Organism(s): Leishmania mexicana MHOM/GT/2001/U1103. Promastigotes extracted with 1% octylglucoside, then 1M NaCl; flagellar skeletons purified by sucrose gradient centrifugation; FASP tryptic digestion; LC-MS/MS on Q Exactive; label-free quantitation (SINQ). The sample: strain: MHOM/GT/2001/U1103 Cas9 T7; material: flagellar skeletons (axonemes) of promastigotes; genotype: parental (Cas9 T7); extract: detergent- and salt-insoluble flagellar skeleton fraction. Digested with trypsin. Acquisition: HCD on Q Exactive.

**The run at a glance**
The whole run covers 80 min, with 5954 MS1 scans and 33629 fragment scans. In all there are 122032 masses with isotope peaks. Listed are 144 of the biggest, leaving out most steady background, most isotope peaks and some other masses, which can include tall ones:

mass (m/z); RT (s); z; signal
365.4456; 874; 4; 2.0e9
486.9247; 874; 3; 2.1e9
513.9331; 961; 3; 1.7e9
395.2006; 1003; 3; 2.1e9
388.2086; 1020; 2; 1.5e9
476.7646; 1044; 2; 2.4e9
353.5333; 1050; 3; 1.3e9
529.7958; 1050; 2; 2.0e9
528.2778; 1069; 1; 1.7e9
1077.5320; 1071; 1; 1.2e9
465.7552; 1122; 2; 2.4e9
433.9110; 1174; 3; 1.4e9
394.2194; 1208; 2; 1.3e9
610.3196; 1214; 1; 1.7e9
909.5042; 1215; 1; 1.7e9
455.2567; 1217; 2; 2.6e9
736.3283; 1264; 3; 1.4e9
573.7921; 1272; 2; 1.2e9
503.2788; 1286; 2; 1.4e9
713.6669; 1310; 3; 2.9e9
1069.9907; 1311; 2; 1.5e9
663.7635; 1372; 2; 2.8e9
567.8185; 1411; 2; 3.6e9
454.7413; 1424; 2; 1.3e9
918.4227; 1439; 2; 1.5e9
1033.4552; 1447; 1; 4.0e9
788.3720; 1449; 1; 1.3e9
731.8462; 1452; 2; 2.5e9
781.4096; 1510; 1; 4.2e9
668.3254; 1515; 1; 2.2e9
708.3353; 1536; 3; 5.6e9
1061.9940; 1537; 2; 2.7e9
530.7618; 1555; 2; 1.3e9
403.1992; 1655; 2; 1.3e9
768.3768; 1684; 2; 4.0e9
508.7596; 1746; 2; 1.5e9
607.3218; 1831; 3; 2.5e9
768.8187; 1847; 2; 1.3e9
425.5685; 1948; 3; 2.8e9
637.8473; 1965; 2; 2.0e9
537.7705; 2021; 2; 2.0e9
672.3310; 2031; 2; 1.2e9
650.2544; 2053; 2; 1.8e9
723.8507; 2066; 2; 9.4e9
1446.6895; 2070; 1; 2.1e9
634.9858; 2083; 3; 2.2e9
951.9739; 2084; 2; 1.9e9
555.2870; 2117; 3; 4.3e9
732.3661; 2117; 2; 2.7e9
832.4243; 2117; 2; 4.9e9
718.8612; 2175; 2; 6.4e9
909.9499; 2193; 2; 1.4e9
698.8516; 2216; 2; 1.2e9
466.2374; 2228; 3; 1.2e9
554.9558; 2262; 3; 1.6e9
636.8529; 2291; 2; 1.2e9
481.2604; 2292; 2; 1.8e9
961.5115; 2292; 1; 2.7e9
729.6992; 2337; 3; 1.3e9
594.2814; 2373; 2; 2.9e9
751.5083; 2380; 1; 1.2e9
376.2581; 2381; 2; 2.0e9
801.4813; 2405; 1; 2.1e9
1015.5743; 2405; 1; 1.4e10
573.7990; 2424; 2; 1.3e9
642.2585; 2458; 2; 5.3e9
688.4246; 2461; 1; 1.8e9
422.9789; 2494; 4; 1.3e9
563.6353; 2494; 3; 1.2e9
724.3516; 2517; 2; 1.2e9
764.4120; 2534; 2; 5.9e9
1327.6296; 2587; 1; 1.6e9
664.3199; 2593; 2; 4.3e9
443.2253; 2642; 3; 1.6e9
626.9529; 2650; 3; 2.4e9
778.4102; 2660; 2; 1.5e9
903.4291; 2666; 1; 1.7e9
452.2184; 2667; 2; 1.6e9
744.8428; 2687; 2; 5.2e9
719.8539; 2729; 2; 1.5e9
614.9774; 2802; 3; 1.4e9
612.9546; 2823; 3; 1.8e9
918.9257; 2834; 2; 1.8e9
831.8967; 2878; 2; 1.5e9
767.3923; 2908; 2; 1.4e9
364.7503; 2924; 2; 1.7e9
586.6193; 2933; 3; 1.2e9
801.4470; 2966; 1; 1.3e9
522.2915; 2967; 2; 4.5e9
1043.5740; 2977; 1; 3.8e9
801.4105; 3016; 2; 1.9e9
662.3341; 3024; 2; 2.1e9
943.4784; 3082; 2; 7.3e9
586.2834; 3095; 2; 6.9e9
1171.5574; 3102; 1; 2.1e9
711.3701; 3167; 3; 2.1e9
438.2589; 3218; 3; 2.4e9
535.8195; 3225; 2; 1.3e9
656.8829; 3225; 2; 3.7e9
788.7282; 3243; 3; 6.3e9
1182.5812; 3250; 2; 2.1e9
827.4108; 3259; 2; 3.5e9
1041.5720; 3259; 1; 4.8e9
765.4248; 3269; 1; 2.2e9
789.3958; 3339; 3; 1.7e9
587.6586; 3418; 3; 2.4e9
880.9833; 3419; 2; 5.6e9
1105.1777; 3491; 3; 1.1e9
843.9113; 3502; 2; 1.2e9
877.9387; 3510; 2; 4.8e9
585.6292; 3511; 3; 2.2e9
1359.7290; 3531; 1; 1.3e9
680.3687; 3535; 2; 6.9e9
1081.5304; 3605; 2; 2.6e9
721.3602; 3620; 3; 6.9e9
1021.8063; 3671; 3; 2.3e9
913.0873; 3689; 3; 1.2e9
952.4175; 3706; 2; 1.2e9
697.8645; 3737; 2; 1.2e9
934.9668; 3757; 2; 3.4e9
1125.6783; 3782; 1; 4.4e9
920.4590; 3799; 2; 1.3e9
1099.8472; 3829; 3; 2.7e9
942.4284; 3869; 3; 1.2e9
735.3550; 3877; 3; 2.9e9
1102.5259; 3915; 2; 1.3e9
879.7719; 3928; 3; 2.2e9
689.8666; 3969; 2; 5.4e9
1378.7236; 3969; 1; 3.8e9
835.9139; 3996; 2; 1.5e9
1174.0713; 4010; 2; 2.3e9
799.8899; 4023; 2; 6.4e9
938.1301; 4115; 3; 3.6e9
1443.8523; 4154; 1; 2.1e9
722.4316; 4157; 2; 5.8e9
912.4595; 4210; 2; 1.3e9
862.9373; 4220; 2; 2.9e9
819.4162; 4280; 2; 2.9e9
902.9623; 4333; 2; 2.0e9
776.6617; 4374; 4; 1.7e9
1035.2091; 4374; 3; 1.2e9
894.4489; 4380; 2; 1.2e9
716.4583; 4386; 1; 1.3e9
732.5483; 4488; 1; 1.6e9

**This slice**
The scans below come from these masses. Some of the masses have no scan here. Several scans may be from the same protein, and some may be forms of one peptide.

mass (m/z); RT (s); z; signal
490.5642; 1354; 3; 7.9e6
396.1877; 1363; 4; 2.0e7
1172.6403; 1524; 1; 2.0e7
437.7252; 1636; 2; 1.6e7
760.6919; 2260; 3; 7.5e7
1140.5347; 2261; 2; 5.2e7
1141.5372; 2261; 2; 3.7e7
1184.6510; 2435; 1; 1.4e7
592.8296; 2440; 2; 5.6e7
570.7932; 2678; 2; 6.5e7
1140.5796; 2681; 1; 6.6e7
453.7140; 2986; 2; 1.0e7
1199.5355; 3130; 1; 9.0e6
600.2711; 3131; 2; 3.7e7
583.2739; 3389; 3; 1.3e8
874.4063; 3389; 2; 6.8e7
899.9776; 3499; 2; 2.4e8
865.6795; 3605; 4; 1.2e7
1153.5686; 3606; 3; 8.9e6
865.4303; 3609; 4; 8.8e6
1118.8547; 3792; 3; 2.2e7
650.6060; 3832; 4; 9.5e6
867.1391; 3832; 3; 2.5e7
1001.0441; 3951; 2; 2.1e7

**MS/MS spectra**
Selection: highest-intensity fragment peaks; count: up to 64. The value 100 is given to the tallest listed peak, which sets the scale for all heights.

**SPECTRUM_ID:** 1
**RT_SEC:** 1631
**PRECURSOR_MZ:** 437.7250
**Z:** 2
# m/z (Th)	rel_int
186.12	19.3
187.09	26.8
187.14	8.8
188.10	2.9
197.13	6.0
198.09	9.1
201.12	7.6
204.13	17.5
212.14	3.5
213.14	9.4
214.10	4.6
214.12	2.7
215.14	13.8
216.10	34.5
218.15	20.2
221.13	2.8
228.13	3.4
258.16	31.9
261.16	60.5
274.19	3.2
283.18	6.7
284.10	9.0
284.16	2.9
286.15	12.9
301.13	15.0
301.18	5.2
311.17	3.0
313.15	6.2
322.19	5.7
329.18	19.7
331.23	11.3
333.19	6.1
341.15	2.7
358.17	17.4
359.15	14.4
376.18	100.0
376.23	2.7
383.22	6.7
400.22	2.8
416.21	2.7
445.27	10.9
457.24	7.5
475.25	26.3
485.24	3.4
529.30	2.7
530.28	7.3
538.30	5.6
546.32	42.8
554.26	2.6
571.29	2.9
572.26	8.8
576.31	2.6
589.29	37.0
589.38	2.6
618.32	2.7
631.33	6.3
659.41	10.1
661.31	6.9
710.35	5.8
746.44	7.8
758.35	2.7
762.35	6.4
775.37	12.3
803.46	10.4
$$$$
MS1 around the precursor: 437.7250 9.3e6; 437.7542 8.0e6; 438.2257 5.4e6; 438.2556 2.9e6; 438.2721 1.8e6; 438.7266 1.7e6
Proposed sequence: VWNVN[Deamidated]GGK, probability 99%
Protein: Antigen LACK (LMXM_28_2740, E8NHN2)
Annotated peaks:
* 186.12 = y2-H2O
* 204.13 = y2
* 214.12 = int(NV)
* 258.16 = a2
* 261.16 = y3
* 286.15 = b2
* 301.13 = int(WN)
* 358.17 = y4-H2O
* 359.15 = y4-NH3
* 376.18 = y4
* 475.25 = y5
* 572.26 = y6-NH3
* 589.29 = y6
* 775.37 = y7

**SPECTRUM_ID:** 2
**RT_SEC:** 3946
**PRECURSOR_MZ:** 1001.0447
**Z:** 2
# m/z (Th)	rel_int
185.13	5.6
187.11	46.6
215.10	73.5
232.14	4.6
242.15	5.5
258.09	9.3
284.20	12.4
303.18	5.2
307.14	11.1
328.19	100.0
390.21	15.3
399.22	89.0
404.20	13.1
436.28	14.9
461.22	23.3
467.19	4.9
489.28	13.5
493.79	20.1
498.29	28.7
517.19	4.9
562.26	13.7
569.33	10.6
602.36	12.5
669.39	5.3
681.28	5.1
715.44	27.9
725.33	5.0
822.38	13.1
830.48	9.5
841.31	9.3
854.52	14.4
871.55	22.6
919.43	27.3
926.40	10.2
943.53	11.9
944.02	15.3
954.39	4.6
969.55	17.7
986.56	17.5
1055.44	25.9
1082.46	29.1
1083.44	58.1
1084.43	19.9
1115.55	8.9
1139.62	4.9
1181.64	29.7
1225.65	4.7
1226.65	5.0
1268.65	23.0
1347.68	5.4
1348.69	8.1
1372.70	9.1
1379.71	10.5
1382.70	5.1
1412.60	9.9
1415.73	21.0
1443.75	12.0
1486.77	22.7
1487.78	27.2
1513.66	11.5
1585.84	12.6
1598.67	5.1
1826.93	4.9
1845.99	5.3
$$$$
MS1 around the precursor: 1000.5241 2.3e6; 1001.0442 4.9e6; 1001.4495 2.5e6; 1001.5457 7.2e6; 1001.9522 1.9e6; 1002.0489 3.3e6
Proposed sequence: DVLAVAFSPDDRLIVSAGR, probability 99%
Protein: Antigen LACK (LMXM_28_2740, E8NHN2)
Annotated peaks:
* 185.13 = int(LA)
* 187.11 = a2
* 215.10 = b2
* 232.14 = y2
* 242.15 = int(AVA)
* 284.20 = int(VLA)
* 303.18 = y3
* 328.19 = b3
* 390.21 = y4
* 399.22 = b4
* 489.28 = y5
* 493.79 = y9^2
* 498.29 = b5
* 569.33 = b6
* 602.36 = y6
* 715.44 = y7
* 854.52 = y8-NH3
* 871.55 = y8
* 943.53 = y18^2
* 944.02 = y18^2 13C
* 969.55 = y9-NH3
* 1382.70 = b13-NH3
* 1415.73 = y13-NH3
* 1486.77 = y14-NH3
* 1487.78 = y14-NH3 13C
* 1585.84 = y15-NH3

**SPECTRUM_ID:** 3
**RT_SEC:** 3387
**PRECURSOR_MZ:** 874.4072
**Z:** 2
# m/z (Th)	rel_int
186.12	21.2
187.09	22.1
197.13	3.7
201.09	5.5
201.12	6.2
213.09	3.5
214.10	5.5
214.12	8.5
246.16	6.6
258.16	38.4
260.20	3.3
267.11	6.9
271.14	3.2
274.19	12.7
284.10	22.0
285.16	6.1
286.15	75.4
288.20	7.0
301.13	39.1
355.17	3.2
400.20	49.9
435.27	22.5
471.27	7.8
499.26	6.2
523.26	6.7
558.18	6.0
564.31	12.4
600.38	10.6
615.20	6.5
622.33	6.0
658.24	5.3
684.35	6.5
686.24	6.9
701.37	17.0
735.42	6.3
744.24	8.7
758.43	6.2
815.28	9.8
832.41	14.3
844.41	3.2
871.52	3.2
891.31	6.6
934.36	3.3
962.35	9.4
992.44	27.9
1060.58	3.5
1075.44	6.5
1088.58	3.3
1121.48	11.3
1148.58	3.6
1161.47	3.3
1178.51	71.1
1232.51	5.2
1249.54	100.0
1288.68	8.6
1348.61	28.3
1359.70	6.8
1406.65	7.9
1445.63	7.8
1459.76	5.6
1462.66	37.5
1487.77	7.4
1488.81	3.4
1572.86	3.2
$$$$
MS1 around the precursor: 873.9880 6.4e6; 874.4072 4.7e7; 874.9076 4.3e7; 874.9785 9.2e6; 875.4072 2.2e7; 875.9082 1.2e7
Proposed sequence: VWNVAGEC[Carbamidomethyl]MHEFLR, probability 99%
Protein: Antigen LACK (LMXM_28_2740, E8NHN2)
Annotated peaks:
* 186.12 = int(NV-CO)
* 214.12 = int(NV)
* 258.16 = a2
* 267.11 = int(HE)
* 285.16 = int(NVA)
* 286.15 = b2
* 288.20 = y2
* 301.13 = int(WN)
* 400.20 = b3
* 435.27 = y3
* 471.27 = a4
* 499.26 = b4
* 558.18 = int(EC[Carbamidomethyl]MH)
* 564.31 = y4
* 684.35 = y5-NH3
* 701.37 = y5
* 832.41 = y6
* 992.44 = y7
* 1121.48 = y8
* 1161.47 = y9-NH3
* 1178.51 = y9
* 1232.51 = y10-NH3
* 1249.54 = y10
* 1348.61 = y11
* 1445.63 = y12-NH3
* 1462.66 = y12

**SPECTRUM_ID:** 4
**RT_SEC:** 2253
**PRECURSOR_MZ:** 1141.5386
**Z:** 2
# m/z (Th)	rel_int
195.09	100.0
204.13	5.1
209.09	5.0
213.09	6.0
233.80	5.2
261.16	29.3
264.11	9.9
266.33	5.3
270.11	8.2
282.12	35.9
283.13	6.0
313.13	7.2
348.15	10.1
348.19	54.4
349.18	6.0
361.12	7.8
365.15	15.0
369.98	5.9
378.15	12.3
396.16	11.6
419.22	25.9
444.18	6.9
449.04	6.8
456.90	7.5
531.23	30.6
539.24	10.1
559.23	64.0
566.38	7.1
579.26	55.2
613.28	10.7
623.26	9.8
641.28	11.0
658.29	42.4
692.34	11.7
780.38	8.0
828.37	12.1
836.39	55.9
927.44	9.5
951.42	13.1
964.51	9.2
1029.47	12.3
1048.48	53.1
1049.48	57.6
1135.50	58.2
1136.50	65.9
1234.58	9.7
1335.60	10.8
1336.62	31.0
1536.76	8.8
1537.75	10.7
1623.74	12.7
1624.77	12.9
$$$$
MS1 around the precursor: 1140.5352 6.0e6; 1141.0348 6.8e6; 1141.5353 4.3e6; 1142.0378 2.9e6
Proposed sequence: GHSNYVSTVTVSPDGSLC[Carbamidomethyl]ASGGK with an M+2 precursor, probability 99%
Protein: Antigen LACK (LMXM_28_2740, E8NHN2)
Annotated peaks:
* 195.09 = b2
* 204.13 = y2
* 213.09 = int(PD)
* 261.16 = y3
* 264.11 = b3-H2O
* 270.11 = int(PDG)
* 282.12 = b3
* 348.19 = y4
* 365.15 = int(SNY)
* 378.15 = b4-H2O
* 396.16 = b4
* 419.22 = y5
* 531.23 = a5
* 559.23 = b5
* 579.26 = y6
* 658.29 = b6
* 692.34 = y7
* 828.37 = b8-H2O
* 836.39 = y9
* 927.44 = b9-H2O
* 951.42 = y10
* 1029.47 = b10-NH3
* 1048.48 = y11
* 1049.48 = y11 13C
* 1135.50 = y12
* 1136.50 = y12 13C
* 1234.58 = y13

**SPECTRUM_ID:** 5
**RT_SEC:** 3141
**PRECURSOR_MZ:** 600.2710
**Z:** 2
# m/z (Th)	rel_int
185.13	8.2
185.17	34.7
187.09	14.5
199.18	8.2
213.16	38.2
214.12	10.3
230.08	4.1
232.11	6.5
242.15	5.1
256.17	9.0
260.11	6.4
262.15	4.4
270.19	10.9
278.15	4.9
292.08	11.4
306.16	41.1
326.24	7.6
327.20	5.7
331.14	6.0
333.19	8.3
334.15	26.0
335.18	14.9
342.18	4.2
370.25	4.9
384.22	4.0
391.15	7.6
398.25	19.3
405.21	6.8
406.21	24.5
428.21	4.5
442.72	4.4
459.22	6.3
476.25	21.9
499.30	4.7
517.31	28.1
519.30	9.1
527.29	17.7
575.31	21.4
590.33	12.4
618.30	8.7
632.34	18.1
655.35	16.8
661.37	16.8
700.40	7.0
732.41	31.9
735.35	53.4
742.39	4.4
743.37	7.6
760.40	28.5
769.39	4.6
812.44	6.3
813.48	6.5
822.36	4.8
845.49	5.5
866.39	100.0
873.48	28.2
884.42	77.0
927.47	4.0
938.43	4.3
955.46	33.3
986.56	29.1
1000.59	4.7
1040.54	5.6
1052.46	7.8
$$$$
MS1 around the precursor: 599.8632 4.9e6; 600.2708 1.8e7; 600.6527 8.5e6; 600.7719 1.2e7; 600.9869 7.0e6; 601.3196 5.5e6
Proposed sequence: FWMC[Carbamidomethyl]VATER, probability 99%
Protein: Antigen LACK (LMXM_28_2740, E8NHN2)
Annotated peaks:
* 306.16 = a2
* 331.14 = int(C[Carbamidomethyl]VA)
* 334.15 = b2
* 391.15 = int(MC[Carbamidomethyl]V)
* 405.21 = y3
* 459.22 = y4-NH3
* 476.25 = y4
* 575.31 = y5
* 735.35 = y6
* 866.39 = y7
* 1052.46 = y8
Likely also present: RIQEQNDAIAAAIAGMK, charge 3, m/z 600.65; its peaks: b2 270.19, y2 278.15, y3 335.18, b3 398.25, y4 406.21, y5 519.30, b4 527.29, y6 590.33, b5 655.35, y7 661.37, y8 732.41, b6 769.39, y9 845.49, b7 884.42, b8 955.46

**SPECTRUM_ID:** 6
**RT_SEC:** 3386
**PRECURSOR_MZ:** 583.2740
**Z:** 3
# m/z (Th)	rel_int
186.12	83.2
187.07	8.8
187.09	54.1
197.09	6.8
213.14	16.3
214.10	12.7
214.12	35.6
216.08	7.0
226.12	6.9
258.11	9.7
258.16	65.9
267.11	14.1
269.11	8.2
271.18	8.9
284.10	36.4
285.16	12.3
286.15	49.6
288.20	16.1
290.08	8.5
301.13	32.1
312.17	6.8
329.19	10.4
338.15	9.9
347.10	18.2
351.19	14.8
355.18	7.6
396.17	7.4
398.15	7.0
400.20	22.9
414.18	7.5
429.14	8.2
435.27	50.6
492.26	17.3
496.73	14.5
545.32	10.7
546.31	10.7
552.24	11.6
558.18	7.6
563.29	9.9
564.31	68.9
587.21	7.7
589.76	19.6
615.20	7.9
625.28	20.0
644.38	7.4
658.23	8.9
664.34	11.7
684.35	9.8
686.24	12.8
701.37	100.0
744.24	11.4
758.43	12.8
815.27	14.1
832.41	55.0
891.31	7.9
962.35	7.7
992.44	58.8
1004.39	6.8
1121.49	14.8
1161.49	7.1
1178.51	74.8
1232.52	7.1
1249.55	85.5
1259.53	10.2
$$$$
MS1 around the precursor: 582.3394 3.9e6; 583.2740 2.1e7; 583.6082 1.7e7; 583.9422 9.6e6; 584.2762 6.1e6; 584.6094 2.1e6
The same neutral mass as scan 3, at another charge and at about the same time. Recurring here: scan 3's y3, y4, y5, y6, y7, y8, y9 and y10.
Proposed sequence: VWNVAGEC[Carbamidomethyl]MHEFLR, probability 99%
Protein: Antigen LACK (LMXM_28_2740, E8NHN2)
Annotated peaks:
* 186.12 = int(NV-CO)
* 187.07 = int(GE)
* 214.12 = int(NV)
* 258.11 = int(AGE)
* 258.16 = a2
* 267.11 = int(HE)
* 269.11 = int(MH)
* 271.18 = y2-NH3
* 285.16 = int(NVA)
* 286.15 = b2
* 288.20 = y2
* 290.08 = int(EC[Carbamidomethyl])
* 301.13 = int(WN)
* 347.10 = int(GEC[Carbamidomethyl])
* 351.19 = y5^2
* 396.17 = int(HEF-H2O)
* 398.15 = int(MHE)
* 400.20 = b3
* 414.18 = int(HEF)
* 429.14 = int(C[Carbamidomethyl]MH)
* 435.27 = y3
* 496.73 = y7^2
* 546.31 = y4-H2O
* 552.24 = y8-H2O^2
* 558.18 = int(EC[Carbamidomethyl]MH)
* 564.31 = y4
* 589.76 = y9^2
* 625.28 = y10^2
* 684.35 = y5-NH3
* 701.37 = y5
* 832.41 = y6
* 992.44 = y7
* 1121.49 = y8
* 1161.49 = y9-NH3
* 1178.51 = y9
* 1232.52 = y10-NH3
* 1249.55 = y10

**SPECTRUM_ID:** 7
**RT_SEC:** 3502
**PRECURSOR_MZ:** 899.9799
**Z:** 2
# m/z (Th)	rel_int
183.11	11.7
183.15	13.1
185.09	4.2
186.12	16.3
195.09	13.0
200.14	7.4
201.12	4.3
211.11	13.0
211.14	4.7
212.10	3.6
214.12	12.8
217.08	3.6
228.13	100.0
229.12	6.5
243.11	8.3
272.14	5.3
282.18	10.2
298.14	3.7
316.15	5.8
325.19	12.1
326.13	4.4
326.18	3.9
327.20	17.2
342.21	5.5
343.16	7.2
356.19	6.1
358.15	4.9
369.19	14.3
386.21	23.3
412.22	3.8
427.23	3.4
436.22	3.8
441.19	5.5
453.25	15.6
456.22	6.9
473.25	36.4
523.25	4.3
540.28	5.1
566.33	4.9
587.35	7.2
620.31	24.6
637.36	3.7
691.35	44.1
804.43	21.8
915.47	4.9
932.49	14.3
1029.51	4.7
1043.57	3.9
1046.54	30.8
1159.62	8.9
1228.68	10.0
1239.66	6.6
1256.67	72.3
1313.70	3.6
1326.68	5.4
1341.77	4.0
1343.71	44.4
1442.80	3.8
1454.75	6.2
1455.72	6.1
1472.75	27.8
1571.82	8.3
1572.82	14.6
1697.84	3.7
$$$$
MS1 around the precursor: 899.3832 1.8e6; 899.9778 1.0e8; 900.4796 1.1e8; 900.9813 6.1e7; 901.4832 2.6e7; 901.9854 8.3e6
Proposed sequence: INVESPINQIAFSPNR, probability 99%
Protein: Antigen LACK (LMXM_28_2740, E8NHN2)
Annotated peaks:
* 183.15 = int(PI-CO)
* 185.09 = int(SP)
* 186.12 = int(NV-CO)
* 200.14 = a2
* 201.12 = int(VE-CO)
* 211.11 = b2-NH3
* 211.14 = int(PI)
* 212.10 = int(PN)
* 214.12 = int(NV)
* 217.08 = int(ES)
* 228.13 = b2
* 229.12 = int(VE)
* 243.11 = int(NQ)
* 272.14 = y2-NH3
* 298.14 = int(VES-H2O)
* 316.15 = int(VES)
* 325.19 = int(PIN)
* 327.20 = b3
* 343.16 = int(NVE)
* 356.19 = int(INQ)
* 369.19 = y3-NH3
* 386.21 = y3
* 412.22 = int(SPIN)
* 427.23 = int(NQIA)
* 453.25 = int(PINQ)
* 456.22 = y4-NH3
* 473.25 = y4
* 566.33 = int(PINQI)
* 620.31 = y5
* 637.36 = int(PINQIA)
* 691.35 = y6
* 804.43 = y7
* 915.47 = y8-NH3
* 932.49 = y8
* 1029.51 = y9-NH3
* 1046.54 = y9
* 1159.62 = y10
* 1239.66 = y11-NH3
* 1256.67 = y11
* 1326.68 = y12-NH3
* 1343.71 = y12
* 1454.75 = y13-H2O
* 1455.72 = y13-NH3
* 1472.75 = y13
* 1571.82 = y14
* 1572.82 = y14 13C
Likely also present: GHYTIGKEIVDLALDR, charge 2, m/z 900.48; its peaks: b2 195.09, b3 358.15, y5 587.35, y9 1043.57, y11 1228.68, y12 1341.77

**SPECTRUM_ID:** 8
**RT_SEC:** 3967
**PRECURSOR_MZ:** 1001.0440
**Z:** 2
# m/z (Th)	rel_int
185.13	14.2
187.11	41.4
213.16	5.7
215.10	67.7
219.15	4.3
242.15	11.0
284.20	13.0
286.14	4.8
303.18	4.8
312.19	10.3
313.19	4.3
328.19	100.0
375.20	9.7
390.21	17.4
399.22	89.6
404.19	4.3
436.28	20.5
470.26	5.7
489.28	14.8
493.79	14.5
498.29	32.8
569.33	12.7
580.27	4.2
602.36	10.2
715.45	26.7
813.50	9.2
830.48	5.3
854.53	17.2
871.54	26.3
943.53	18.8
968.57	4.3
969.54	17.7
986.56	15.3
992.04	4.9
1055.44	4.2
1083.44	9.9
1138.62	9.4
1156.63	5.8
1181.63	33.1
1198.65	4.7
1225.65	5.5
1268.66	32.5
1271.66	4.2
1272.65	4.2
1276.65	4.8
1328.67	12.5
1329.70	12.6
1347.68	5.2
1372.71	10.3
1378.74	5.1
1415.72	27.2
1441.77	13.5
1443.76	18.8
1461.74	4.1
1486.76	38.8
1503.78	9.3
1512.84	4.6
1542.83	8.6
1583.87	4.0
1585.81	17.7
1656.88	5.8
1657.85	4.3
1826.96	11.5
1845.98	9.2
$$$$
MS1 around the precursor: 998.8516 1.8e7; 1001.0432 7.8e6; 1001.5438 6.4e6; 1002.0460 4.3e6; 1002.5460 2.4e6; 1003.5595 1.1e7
Same precursor as scan 2 and at about the same time. Shared peaks include scan 2's y3, y4, y5, y6, y7, y8, y9^2 and y18^2.
Proposed sequence: DVLAVAFSPDDRLIVSAGR, probability 99%
Protein: Antigen LACK (LMXM_28_2740, E8NHN2)
Annotated peaks:
* 185.13 = int(LA)
* 187.11 = a2
* 213.16 = int(VL)
* 215.10 = b2
* 242.15 = int(AVA)
* 284.20 = int(VLA)
* 303.18 = y3
* 328.19 = b3
* 390.21 = y4
* 399.22 = b4
* 489.28 = y5
* 493.79 = y9^2
* 498.29 = b5
* 569.33 = b6
* 602.36 = y6
* 715.45 = y7
* 854.53 = y8-NH3
* 871.54 = y8
* 943.53 = y18^2
* 968.57 = y9-H2O
* 969.54 = y9-NH3
* 986.56 = y9
* 992.04 = parent-H2O^2
* 1181.63 = y11-NH3
* 1198.65 = y11
* 1268.66 = y12-NH3
* 1415.72 = y13-NH3
* 1486.76 = y14-NH3
* 1503.78 = y14
* 1656.88 = y16-NH3
* 1826.96 = b18

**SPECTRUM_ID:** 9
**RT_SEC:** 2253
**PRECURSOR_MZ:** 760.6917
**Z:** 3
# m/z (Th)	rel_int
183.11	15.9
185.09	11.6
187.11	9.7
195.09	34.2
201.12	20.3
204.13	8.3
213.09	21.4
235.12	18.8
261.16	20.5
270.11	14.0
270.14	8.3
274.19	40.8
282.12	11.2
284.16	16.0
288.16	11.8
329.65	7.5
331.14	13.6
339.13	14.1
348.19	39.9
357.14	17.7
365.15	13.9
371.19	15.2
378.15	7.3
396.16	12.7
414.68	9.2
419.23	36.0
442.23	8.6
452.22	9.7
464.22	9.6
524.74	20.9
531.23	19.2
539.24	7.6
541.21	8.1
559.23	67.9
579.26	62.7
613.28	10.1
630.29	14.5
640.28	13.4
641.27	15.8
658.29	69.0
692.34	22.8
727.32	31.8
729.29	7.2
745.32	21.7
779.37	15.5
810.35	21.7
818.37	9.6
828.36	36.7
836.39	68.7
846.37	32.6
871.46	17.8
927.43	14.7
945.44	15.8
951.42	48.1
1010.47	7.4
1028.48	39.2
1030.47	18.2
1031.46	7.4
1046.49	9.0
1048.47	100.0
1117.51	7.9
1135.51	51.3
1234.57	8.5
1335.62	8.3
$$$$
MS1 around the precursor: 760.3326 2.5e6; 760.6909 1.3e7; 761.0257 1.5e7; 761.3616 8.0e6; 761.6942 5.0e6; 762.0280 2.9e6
Proposed sequence: GHSNYVSTVTVSPDGSLC[Carbamidomethyl]ASGGK, probability 99%
Protein: Antigen LACK (LMXM_28_2740, E8NHN2)
Annotated peaks:
* 183.11 = int(TV-H2O)
* 185.09 = int(SP)
* 187.11 = y2-NH3
* 195.09 = b2
* 201.12 = int(TV)
* 204.13 = y2
* 213.09 = int(PD)
* 261.16 = y3
* 270.11 = int(PDG)
* 270.14 = int(VST-H2O)
* 282.12 = b3
* 284.16 = int(VSP)
* 288.16 = int(VST)
* 329.65 = b6^2
* 348.19 = y4
* 357.14 = int(SPDG)
* 365.15 = int(SNY)
* 378.15 = b4-H2O
* 396.16 = b4
* 414.68 = b8-H2O^2
* 419.23 = y5
* 464.22 = b9-H2O^2
* 524.74 = y11^2
* 531.23 = a5
* 541.21 = b5-H2O
* 559.23 = b5
* 579.26 = y6
* 640.28 = b6-H2O
* 641.27 = b6-NH3
* 658.29 = b6
* 692.34 = y7
* 727.32 = b7-H2O
* 745.32 = b7
* 779.37 = y8
* 818.37 = a8
* 828.36 = b8-H2O
* 836.39 = y9
* 846.37 = b8
* 927.43 = b9-H2O
* 945.44 = b9
* 951.42 = y10
* 1028.48 = b10-H2O
* 1030.47 = y11-H2O
* 1046.49 = b10
* 1048.47 = y11
* 1135.51 = y12
* 1234.57 = y13
* 1335.62 = y14

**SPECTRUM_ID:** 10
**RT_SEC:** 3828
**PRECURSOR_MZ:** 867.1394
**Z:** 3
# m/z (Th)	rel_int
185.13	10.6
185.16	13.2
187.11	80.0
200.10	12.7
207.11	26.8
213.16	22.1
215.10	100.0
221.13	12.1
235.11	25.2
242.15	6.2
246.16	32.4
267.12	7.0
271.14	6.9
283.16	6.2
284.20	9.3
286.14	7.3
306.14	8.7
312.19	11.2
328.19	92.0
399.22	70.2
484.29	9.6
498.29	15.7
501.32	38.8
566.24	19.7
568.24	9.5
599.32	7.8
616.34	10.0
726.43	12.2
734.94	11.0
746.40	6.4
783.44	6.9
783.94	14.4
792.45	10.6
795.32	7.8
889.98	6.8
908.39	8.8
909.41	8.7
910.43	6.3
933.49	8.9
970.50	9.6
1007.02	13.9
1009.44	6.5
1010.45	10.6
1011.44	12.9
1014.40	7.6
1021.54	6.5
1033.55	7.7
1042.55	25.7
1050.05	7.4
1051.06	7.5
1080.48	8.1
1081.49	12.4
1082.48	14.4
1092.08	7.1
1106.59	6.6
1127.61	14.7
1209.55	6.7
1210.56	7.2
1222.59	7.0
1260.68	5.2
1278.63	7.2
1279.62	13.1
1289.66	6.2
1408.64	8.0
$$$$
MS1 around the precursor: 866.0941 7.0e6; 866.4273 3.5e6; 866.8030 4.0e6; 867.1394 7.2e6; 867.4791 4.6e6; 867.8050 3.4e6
Proposed sequence: DVLAVAFSPDDRLIVSAGRDNVIR with an M+1 precursor, probability 90%
Protein: Antigen LACK (LMXM_28_2740, E8NHN2)
Annotated peaks:
* 185.13 = int(LA)
* 185.16 = int(VL-CO)
* 187.11 = a2
* 207.11 = int(FS-CO)
* 213.16 = int(VL)
* 215.10 = b2
* 235.11 = int(FS)
* 242.15 = int(AVA)
* 284.20 = int(VLA)
* 306.14 = int(AFS)
* 328.19 = b3
* 399.22 = b4
* 484.29 = y4-NH3
* 498.29 = b5
* 501.32 = y4
* 599.32 = y5-NH3
* 616.34 = y5
* 726.43 = y13-NH3^2
* 734.94 = y13^2
* 783.44 = y14-H2O^2
* 783.94 = y14-NH3^2
* 792.45 = y14^2
* 889.98 = y16-NH3^2
* 933.49 = y17-NH3^2
* 1007.02 = y18-NH3^2
* 1042.55 = y19-NH3^2
* 1051.06 = y19^2
* 1092.08 = y20-NH3^2
* 1127.61 = y21-NH3^2

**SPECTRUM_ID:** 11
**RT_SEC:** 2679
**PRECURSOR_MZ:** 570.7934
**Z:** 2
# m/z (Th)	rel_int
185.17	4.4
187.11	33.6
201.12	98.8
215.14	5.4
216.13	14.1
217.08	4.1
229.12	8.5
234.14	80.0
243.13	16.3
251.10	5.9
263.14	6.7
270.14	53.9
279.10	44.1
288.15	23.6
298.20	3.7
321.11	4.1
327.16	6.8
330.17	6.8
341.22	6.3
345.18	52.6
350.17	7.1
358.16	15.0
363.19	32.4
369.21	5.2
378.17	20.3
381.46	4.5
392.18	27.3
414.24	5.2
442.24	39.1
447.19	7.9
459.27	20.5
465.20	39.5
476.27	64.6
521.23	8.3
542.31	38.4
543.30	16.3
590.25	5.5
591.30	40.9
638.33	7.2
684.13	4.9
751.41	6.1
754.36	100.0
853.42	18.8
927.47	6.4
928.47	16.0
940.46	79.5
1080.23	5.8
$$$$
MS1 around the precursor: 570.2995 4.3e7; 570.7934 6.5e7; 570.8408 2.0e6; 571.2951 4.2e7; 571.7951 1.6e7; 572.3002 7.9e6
Proposed sequence: SLSVYDLESK, probability 99%
Protein: Antigen LACK (LMXM_28_2740, E8NHN2)
Annotated peaks:
* 187.11 = int(SV)
* 201.12 = b2
* 215.14 = int(LE-CO)
* 216.13 = y2-H2O
* 217.08 = int(ES)
* 229.12 = int(DL)
* 234.14 = y2
* 243.13 = int(LE)
* 251.10 = int(YD-CO)
* 263.14 = int(VY)
* 270.14 = b3-H2O
* 279.10 = int(YD)
* 288.15 = b3
* 330.17 = int(LES)
* 345.18 = y3-H2O
* 350.17 = int(SVY)
* 358.16 = int(DLE)
* 363.19 = y3
* 369.21 = b4-H2O
* 378.17 = int(VYD)
* 392.18 = int(YDL)
* 465.20 = int(SVYD)
* 476.27 = y4
* 521.23 = int(YDLE)
* 591.30 = y5
* 754.36 = y6
* 940.46 = y8

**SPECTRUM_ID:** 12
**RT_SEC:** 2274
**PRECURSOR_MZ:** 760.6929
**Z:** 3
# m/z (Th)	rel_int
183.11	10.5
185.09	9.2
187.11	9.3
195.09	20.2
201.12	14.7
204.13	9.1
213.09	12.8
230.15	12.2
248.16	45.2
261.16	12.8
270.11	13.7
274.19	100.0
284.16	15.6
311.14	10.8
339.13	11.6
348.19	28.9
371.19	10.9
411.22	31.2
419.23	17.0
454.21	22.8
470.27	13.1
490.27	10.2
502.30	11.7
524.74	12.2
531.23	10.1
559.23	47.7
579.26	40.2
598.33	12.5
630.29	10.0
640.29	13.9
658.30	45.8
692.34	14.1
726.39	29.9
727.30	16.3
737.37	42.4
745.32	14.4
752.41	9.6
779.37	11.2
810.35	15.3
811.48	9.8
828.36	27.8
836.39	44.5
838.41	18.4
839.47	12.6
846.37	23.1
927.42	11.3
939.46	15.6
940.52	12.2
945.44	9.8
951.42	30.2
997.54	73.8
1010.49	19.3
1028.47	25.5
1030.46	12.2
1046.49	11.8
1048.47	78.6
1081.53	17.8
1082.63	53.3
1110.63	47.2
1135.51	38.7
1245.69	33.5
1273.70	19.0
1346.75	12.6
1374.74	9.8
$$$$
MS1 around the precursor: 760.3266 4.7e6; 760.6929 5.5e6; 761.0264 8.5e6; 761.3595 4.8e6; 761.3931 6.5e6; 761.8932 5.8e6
Same precursor as scan 9 and at about the same time. Shared peaks include scan 9's y6, y7, y8, y9, y10, y11, y11^2 and y12.
Proposed sequence: GHSNYVSTVTVSPDGSLC[Carbamidomethyl]ASGGK, probability 99%
Protein: Antigen LACK (LMXM_28_2740, E8NHN2)
Annotated peaks:
* 183.11 = int(TV-H2O)
* 185.09 = int(SP)
* 187.11 = y2-NH3
* 195.09 = b2
* 201.12 = int(TV)
* 204.13 = y2
* 213.09 = int(PD)
* 261.16 = y3
* 270.11 = int(PDG)
* 284.16 = int(VSP)
* 348.19 = y4
* 419.23 = y5
* 524.74 = y11^2
* 531.23 = a5
* 559.23 = b5
* 579.26 = y6
* 640.29 = b6-H2O
* 658.30 = b6
* 692.34 = y7
* 745.32 = b7
* 779.37 = y8
* 828.36 = b8-H2O
* 836.39 = y9
* 846.37 = b8
* 927.42 = b9-H2O
* 945.44 = b9
* 951.42 = y10
* 1028.47 = b10-H2O
* 1030.46 = y11-H2O
* 1046.49 = b10
* 1048.47 = y11
* 1135.51 = y12
Likely also present: RAIEQQLTGIYTK, charge 2, m/z 760.93; its peaks: y2 248.16, y3 411.22, b4 470.27, b5 598.33, b6 726.39, b7 839.47, b8 940.52, b9 997.54, b10 1110.63, b11 1273.70, b12 1374.74

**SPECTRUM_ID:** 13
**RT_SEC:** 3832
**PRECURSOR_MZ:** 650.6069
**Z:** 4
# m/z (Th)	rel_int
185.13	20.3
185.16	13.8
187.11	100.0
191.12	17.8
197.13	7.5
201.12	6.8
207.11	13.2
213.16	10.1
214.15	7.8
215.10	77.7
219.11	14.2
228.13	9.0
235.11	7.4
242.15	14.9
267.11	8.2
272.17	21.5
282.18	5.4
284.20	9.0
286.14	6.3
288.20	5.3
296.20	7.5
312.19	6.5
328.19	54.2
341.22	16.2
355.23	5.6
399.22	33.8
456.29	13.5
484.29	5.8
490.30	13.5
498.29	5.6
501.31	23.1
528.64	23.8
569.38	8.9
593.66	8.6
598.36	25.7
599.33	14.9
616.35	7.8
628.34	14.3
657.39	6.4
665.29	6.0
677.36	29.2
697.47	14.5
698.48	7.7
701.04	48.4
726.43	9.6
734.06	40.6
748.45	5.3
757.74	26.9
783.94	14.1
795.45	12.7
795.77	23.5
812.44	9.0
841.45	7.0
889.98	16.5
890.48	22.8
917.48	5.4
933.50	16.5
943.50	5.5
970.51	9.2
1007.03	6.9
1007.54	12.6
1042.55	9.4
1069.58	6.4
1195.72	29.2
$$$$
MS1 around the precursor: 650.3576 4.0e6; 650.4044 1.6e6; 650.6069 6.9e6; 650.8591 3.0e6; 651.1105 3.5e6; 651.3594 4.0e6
Proposed sequence: DVLAVAFSPDDRLIVSAGRDNVIR with an M+1 precursor, probability 99%
Protein: Antigen LACK (LMXM_28_2740, E8NHN2)
Annotated peaks:
* 185.13 = int(LA)
* 185.16 = int(VL-CO)
* 187.11 = a2
* 191.12 = int(AF-CO)
* 207.11 = int(FS-CO)
* 213.16 = int(VL)
* 215.10 = b2
* 219.11 = int(AF)
* 235.11 = int(FS)
* 242.15 = int(AVA)
* 284.20 = int(VLA)
* 288.20 = y2
* 328.19 = b3
* 355.23 = int(LAVA)
* 399.22 = b4
* 484.29 = y4-NH3
* 490.30 = y13^3
* 498.29 = b5
* 501.31 = y4
* 528.64 = y14^3
* 599.33 = y16^3
* 616.35 = y5
* 628.34 = y17^3
* 677.36 = y18^3
* 701.04 = y19^3
* 726.43 = y13-NH3^2
* 734.06 = y20^3
* 757.74 = y21^3
* 783.94 = y14-NH3^2
* 795.45 = y22^3
* 795.77 = y22^3 13C
* 812.44 = y7-NH3
* 889.98 = y16-NH3^2
* 890.48 = y16-NH3^2 13C
* 933.50 = y17-NH3^2
* 970.51 = y9-NH3
* 1007.03 = y18-NH3^2
* 1007.54 = y18-NH3^2 13C
* 1042.55 = y19-NH3^2
* 1069.58 = y10-NH3

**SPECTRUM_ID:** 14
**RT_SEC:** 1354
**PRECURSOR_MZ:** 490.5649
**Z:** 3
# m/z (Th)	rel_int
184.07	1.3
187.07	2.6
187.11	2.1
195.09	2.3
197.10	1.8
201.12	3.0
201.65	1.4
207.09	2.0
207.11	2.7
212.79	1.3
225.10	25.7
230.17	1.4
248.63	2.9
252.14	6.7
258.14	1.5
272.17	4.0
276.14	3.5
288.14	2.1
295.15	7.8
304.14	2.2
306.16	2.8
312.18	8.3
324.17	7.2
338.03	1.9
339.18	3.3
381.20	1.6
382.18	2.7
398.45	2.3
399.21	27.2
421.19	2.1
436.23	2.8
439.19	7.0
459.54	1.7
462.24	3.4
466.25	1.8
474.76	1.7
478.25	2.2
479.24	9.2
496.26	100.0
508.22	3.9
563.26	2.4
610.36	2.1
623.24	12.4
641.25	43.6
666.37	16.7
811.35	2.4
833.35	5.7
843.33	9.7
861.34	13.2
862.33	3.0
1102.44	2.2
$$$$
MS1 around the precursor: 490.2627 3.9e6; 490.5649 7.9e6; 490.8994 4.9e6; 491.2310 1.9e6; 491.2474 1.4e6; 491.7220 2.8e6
Proposed sequence: HSVDSDYGLPSHR, probability 99%
Protein: Antigen LACK (LMXM_28_2740, E8NHN2)
Annotated peaks:
* 187.11 = int(SV)
* 197.10 = a2
* 207.09 = b2-H2O
* 225.10 = b2
* 248.63 = y4^2
* 295.15 = y2-NH3
* 306.16 = b3-H2O
* 312.18 = y2
* 324.17 = b3
* 381.20 = y3-H2O
* 382.18 = y3-NH3
* 399.21 = y3
* 421.19 = b4-H2O
* 439.19 = b4
* 478.25 = y4-H2O
* 479.24 = y4-NH3
* 496.26 = y4
* 508.22 = b5-H2O
* 623.24 = b6-H2O
* 641.25 = b6
* 666.37 = y6
* 843.33 = b8-H2O
* 861.34 = b8

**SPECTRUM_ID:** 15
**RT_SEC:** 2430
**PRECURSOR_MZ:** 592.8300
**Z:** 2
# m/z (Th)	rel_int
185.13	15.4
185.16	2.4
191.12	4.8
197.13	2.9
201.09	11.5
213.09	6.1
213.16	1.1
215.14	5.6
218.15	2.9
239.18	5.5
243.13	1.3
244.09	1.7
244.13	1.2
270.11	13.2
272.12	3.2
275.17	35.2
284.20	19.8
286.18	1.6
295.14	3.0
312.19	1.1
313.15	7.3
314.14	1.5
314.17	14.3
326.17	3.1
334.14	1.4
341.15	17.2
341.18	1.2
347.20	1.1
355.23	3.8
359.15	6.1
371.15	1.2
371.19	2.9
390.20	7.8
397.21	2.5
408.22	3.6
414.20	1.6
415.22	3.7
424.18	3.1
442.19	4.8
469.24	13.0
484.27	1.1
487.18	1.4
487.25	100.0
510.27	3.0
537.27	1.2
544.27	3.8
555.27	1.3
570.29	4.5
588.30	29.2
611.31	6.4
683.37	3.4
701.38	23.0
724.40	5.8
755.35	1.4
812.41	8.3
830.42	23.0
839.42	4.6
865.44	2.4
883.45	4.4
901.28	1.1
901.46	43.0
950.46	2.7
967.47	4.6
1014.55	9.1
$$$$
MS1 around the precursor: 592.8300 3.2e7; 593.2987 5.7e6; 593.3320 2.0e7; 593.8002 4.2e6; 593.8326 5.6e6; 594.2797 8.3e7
Proposed sequence: AVIAELTPDGAK, probability 99%
Protein: Antigen LACK (LMXM_28_2740, E8NHN2)
Annotated peaks:
* 185.13 = int(IA)
* 185.16 = int(VI-CO)
* 197.13 = int(LT-H2O)
* 201.09 = int(AE)
* 213.09 = int(PD)
* 213.16 = int(VI)
* 215.14 = int(LT)
* 218.15 = y2
* 243.13 = int(EL)
* 244.09 = int(DGA)
* 270.11 = int(PDG)
* 275.17 = y3
* 284.20 = b3
* 312.19 = int(LTP)
* 314.14 = int(TPD)
* 314.17 = int(IAE)
* 341.15 = int(PDGA)
* 355.23 = b4
* 371.15 = int(TPDG)
* 390.20 = y4
* 415.22 = int(AELT)
* 469.24 = y5-H2O
* 487.25 = y5
* 570.29 = y6-H2O
* 588.30 = y6
* 683.37 = y7-H2O
* 701.38 = y7
* 812.41 = y8-H2O
* 830.42 = y8
* 883.45 = y9-H2O
* 901.46 = y9
* 1014.55 = y10

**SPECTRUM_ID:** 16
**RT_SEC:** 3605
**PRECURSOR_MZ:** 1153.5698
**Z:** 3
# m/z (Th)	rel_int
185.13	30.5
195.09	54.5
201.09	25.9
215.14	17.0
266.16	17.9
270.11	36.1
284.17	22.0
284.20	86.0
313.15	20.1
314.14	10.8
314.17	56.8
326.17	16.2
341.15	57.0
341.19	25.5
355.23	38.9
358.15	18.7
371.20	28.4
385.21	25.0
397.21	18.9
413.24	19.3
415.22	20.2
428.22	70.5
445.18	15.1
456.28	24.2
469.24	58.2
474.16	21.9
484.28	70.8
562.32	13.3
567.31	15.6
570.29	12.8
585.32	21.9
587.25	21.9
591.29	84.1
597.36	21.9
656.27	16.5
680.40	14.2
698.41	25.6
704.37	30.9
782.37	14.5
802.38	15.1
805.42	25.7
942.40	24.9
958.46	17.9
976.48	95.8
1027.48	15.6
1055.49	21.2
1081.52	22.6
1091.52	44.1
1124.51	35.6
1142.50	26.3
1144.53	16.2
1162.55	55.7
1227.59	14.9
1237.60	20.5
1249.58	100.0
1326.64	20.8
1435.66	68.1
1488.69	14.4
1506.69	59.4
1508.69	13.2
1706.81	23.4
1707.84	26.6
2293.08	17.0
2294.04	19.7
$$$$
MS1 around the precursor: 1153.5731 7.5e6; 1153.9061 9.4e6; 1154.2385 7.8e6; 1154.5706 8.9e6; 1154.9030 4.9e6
Proposed sequence: AVIAELTPDGAKPSEC[Carbamidomethyl]ISIAWSADGNTLYSGHK, probability 99%
Protein: Antigen LACK (LMXM_28_2740, E8NHN2)
Annotated peaks:
* 185.13 = int(IA)
* 195.09 = int(GH)
* 201.09 = int(AE)
* 215.14 = int(LT)
* 266.16 = y2-H2O
* 270.11 = int(PDG)
* 284.17 = y2
* 284.20 = b3
* 314.14 = int(TPD)
* 314.17 = int(IAE)
* 341.15 = int(PDGA)
* 341.19 = y3
* 355.23 = b4
* 413.24 = int(VIAE)
* 415.22 = int(AELT)
* 428.22 = y4
* 445.18 = int(YSGH)
* 456.28 = a5
* 469.24 = int(PDGAK)
* 474.16 = int(PSEC[Carbamidomethyl])
* 484.28 = b5
* 587.25 = int(PSEC[Carbamidomethyl]I)
* 591.29 = y5
* 597.36 = b6
* 680.40 = b7-H2O
* 698.41 = b7
* 704.37 = y6
* 805.42 = y7
* 976.48 = y9
* 1091.52 = y10
* 1144.53 = y11-H2O
* 1162.55 = y11
* 1237.60 = y23-H2O^2
* 1249.58 = y12
* 1435.66 = y13
* 1488.69 = y14-H2O
* 1506.69 = y14
* 1706.81 = y16

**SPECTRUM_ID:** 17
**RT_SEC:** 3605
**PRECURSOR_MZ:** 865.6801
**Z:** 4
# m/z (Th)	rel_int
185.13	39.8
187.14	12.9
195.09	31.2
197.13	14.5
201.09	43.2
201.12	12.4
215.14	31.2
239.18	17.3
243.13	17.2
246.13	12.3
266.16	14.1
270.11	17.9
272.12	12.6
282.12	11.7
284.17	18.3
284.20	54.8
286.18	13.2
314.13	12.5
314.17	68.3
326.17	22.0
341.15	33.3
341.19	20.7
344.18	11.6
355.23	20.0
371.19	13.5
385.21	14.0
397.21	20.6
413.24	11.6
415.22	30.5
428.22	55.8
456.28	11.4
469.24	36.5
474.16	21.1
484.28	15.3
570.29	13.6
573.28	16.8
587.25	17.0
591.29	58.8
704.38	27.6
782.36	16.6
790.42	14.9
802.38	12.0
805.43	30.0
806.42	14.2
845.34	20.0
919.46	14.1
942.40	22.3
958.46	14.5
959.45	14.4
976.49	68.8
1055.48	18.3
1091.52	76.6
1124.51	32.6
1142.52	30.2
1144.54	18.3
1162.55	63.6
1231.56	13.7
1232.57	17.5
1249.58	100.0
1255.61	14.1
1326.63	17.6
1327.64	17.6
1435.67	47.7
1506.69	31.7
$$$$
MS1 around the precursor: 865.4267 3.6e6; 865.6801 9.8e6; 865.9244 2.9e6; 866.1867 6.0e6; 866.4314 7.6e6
Proposed sequence: AVIAELTPDGAKPSEC[Carbamidomethyl]ISIAWSADGNTLYSGHK with an M+1 precursor, probability 98%
Protein: Antigen LACK (LMXM_28_2740, E8NHN2)
Annotated peaks:
* 185.13 = int(IA)
* 187.14 = int(LT-CO)
* 195.09 = int(GH)
* 197.13 = int(LT-H2O)
* 201.09 = int(AE)
* 201.12 = int(IS)
* 215.14 = int(LT)
* 243.13 = int(EL)
* 266.16 = y2-H2O
* 270.11 = int(PDG)
* 282.12 = int(SGH)
* 284.17 = y2
* 284.20 = b3
* 314.13 = int(TPD)
* 314.17 = int(IAE)
* 326.17 = y9^3
* 341.15 = int(PDGA)
* 341.19 = y3
* 344.18 = y6-NH3^2
* 355.23 = b4
* 413.24 = int(VIAE)
* 415.22 = int(AELT)
* 428.22 = y4
* 456.28 = a5
* 469.24 = int(PDGAK)
* 474.16 = int(PSEC[Carbamidomethyl])
* 484.28 = b5
* 573.28 = y5-H2O
* 587.25 = int(PSEC[Carbamidomethyl]I)
* 591.29 = y5
* 704.38 = y6
* 805.43 = y7
* 919.46 = y8
* 958.46 = y9-H2O
* 959.45 = y9-NH3
* 976.49 = y9
* 1091.52 = y10
* 1144.54 = y11-H2O
* 1162.55 = y11
* 1231.56 = y12-H2O
* 1232.57 = y12-NH3
* 1249.58 = y12
* 1327.64 = b26^2
* 1435.67 = y13
* 1506.69 = y14

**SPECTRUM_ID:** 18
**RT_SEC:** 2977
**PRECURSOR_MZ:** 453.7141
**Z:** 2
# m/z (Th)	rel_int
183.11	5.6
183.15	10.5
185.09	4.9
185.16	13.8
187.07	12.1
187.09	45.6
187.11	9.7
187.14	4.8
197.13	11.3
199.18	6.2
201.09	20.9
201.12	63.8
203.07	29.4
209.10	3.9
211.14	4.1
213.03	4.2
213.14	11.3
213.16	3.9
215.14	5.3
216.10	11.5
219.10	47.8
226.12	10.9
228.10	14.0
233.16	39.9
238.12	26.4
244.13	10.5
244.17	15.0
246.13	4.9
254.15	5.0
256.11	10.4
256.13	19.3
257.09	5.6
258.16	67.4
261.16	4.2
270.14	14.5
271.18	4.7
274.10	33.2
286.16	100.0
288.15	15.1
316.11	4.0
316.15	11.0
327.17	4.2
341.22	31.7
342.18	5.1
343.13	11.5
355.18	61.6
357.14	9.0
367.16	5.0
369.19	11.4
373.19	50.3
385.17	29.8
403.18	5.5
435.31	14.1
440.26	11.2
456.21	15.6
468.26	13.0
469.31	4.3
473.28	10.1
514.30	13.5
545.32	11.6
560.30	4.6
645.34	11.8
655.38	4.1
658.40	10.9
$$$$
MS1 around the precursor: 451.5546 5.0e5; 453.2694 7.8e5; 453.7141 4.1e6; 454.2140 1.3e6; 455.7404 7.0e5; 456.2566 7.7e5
Proposed sequence: VWSISDAE, probability 85% / something unlisted, probability 15%
Protein: Antigen LACK (LMXM_28_2740, E8NHN2)
Annotated peaks:
* 201.09 = y2-H2O
* 219.10 = y2
* 258.16 = a2
* 270.14 = int(SIS-H2O)
* 286.16 = b2
* 288.15 = int(SIS)
* 316.11 = y3-H2O
* 316.15 = int(ISD)
* 355.18 = b3-H2O
* 373.19 = b3
* 403.18 = int(SISD)
* 468.26 = b4-H2O

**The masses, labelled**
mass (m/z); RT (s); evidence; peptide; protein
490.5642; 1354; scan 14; HSVDSDYGLPSHR; Antigen LACK (E8NHN2)
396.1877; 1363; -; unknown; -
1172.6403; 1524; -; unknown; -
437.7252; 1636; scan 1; VWNVN[Deamidated]GGK; Antigen LACK (E8NHN2)
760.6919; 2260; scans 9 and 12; GHSNYVSTVTVSPDGSLC[Carbamidomethyl]ASGGK; Antigen LACK (E8NHN2)
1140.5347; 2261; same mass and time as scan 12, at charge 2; GHSNYVSTVTVSPDGSLC[Carbamidomethyl]ASGGK; Antigen LACK (E8NHN2)
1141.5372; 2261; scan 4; GHSNYVSTVTVSPDGSLC[Carbamidomethyl]ASGGK with an M+2 precursor; Antigen LACK (E8NHN2)
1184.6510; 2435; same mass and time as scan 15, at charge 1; AVIAELTPDGAK; Antigen LACK (E8NHN2)
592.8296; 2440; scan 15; AVIAELTPDGAK; Antigen LACK (E8NHN2)
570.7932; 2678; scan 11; SLSVYDLESK; Antigen LACK (E8NHN2)
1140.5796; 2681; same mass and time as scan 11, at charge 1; SLSVYDLESK; Antigen LACK (E8NHN2)
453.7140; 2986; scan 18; VWSISDAE; Antigen LACK (E8NHN2)
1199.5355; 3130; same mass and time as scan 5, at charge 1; FWMC[Carbamidomethyl]VATER; Antigen LACK (E8NHN2)
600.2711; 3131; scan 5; FWMC[Carbamidomethyl]VATER; Antigen LACK (E8NHN2)
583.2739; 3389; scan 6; VWNVAGEC[Carbamidomethyl]MHEFLR; Antigen LACK (E8NHN2)
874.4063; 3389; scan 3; VWNVAGEC[Carbamidomethyl]MHEFLR; Antigen LACK (E8NHN2)
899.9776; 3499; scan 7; INVESPINQIAFSPNR; Antigen LACK (E8NHN2)
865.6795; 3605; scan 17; AVIAELTPDGAKPSEC[Carbamidomethyl]ISIAWSADGNTLYSGHK with an M+1 precursor; Antigen LACK (E8NHN2)
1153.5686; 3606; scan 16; AVIAELTPDGAKPSEC[Carbamidomethyl]ISIAWSADGNTLYSGHK; Antigen LACK (E8NHN2)
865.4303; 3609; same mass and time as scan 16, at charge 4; AVIAELTPDGAKPSEC[Carbamidomethyl]ISIAWSADGNTLYSGHK; Antigen LACK (E8NHN2)
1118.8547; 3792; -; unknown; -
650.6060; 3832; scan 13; DVLAVAFSPDDRLIVSAGRDNVIR with an M+1 precursor; Antigen LACK (E8NHN2)
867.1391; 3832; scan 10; DVLAVAFSPDDRLIVSAGRDNVIR with an M+1 precursor; Antigen LACK (E8NHN2)
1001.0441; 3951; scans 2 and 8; DVLAVAFSPDDRLIVSAGR; Antigen LACK (E8NHN2)

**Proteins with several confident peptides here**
- Scans 1, 2, 3, 4, 5, 6, 7, 8, 9, 10, 11, 12, 13, 14, 15, 16, 17 and 18: 12 peptides of Antigen LACK (LMXM_28_2740, E8NHN2). These scans cover residues 48-60, 109-146, 178-185, 192-214, 232-299 and 305-312 of its 312 residues.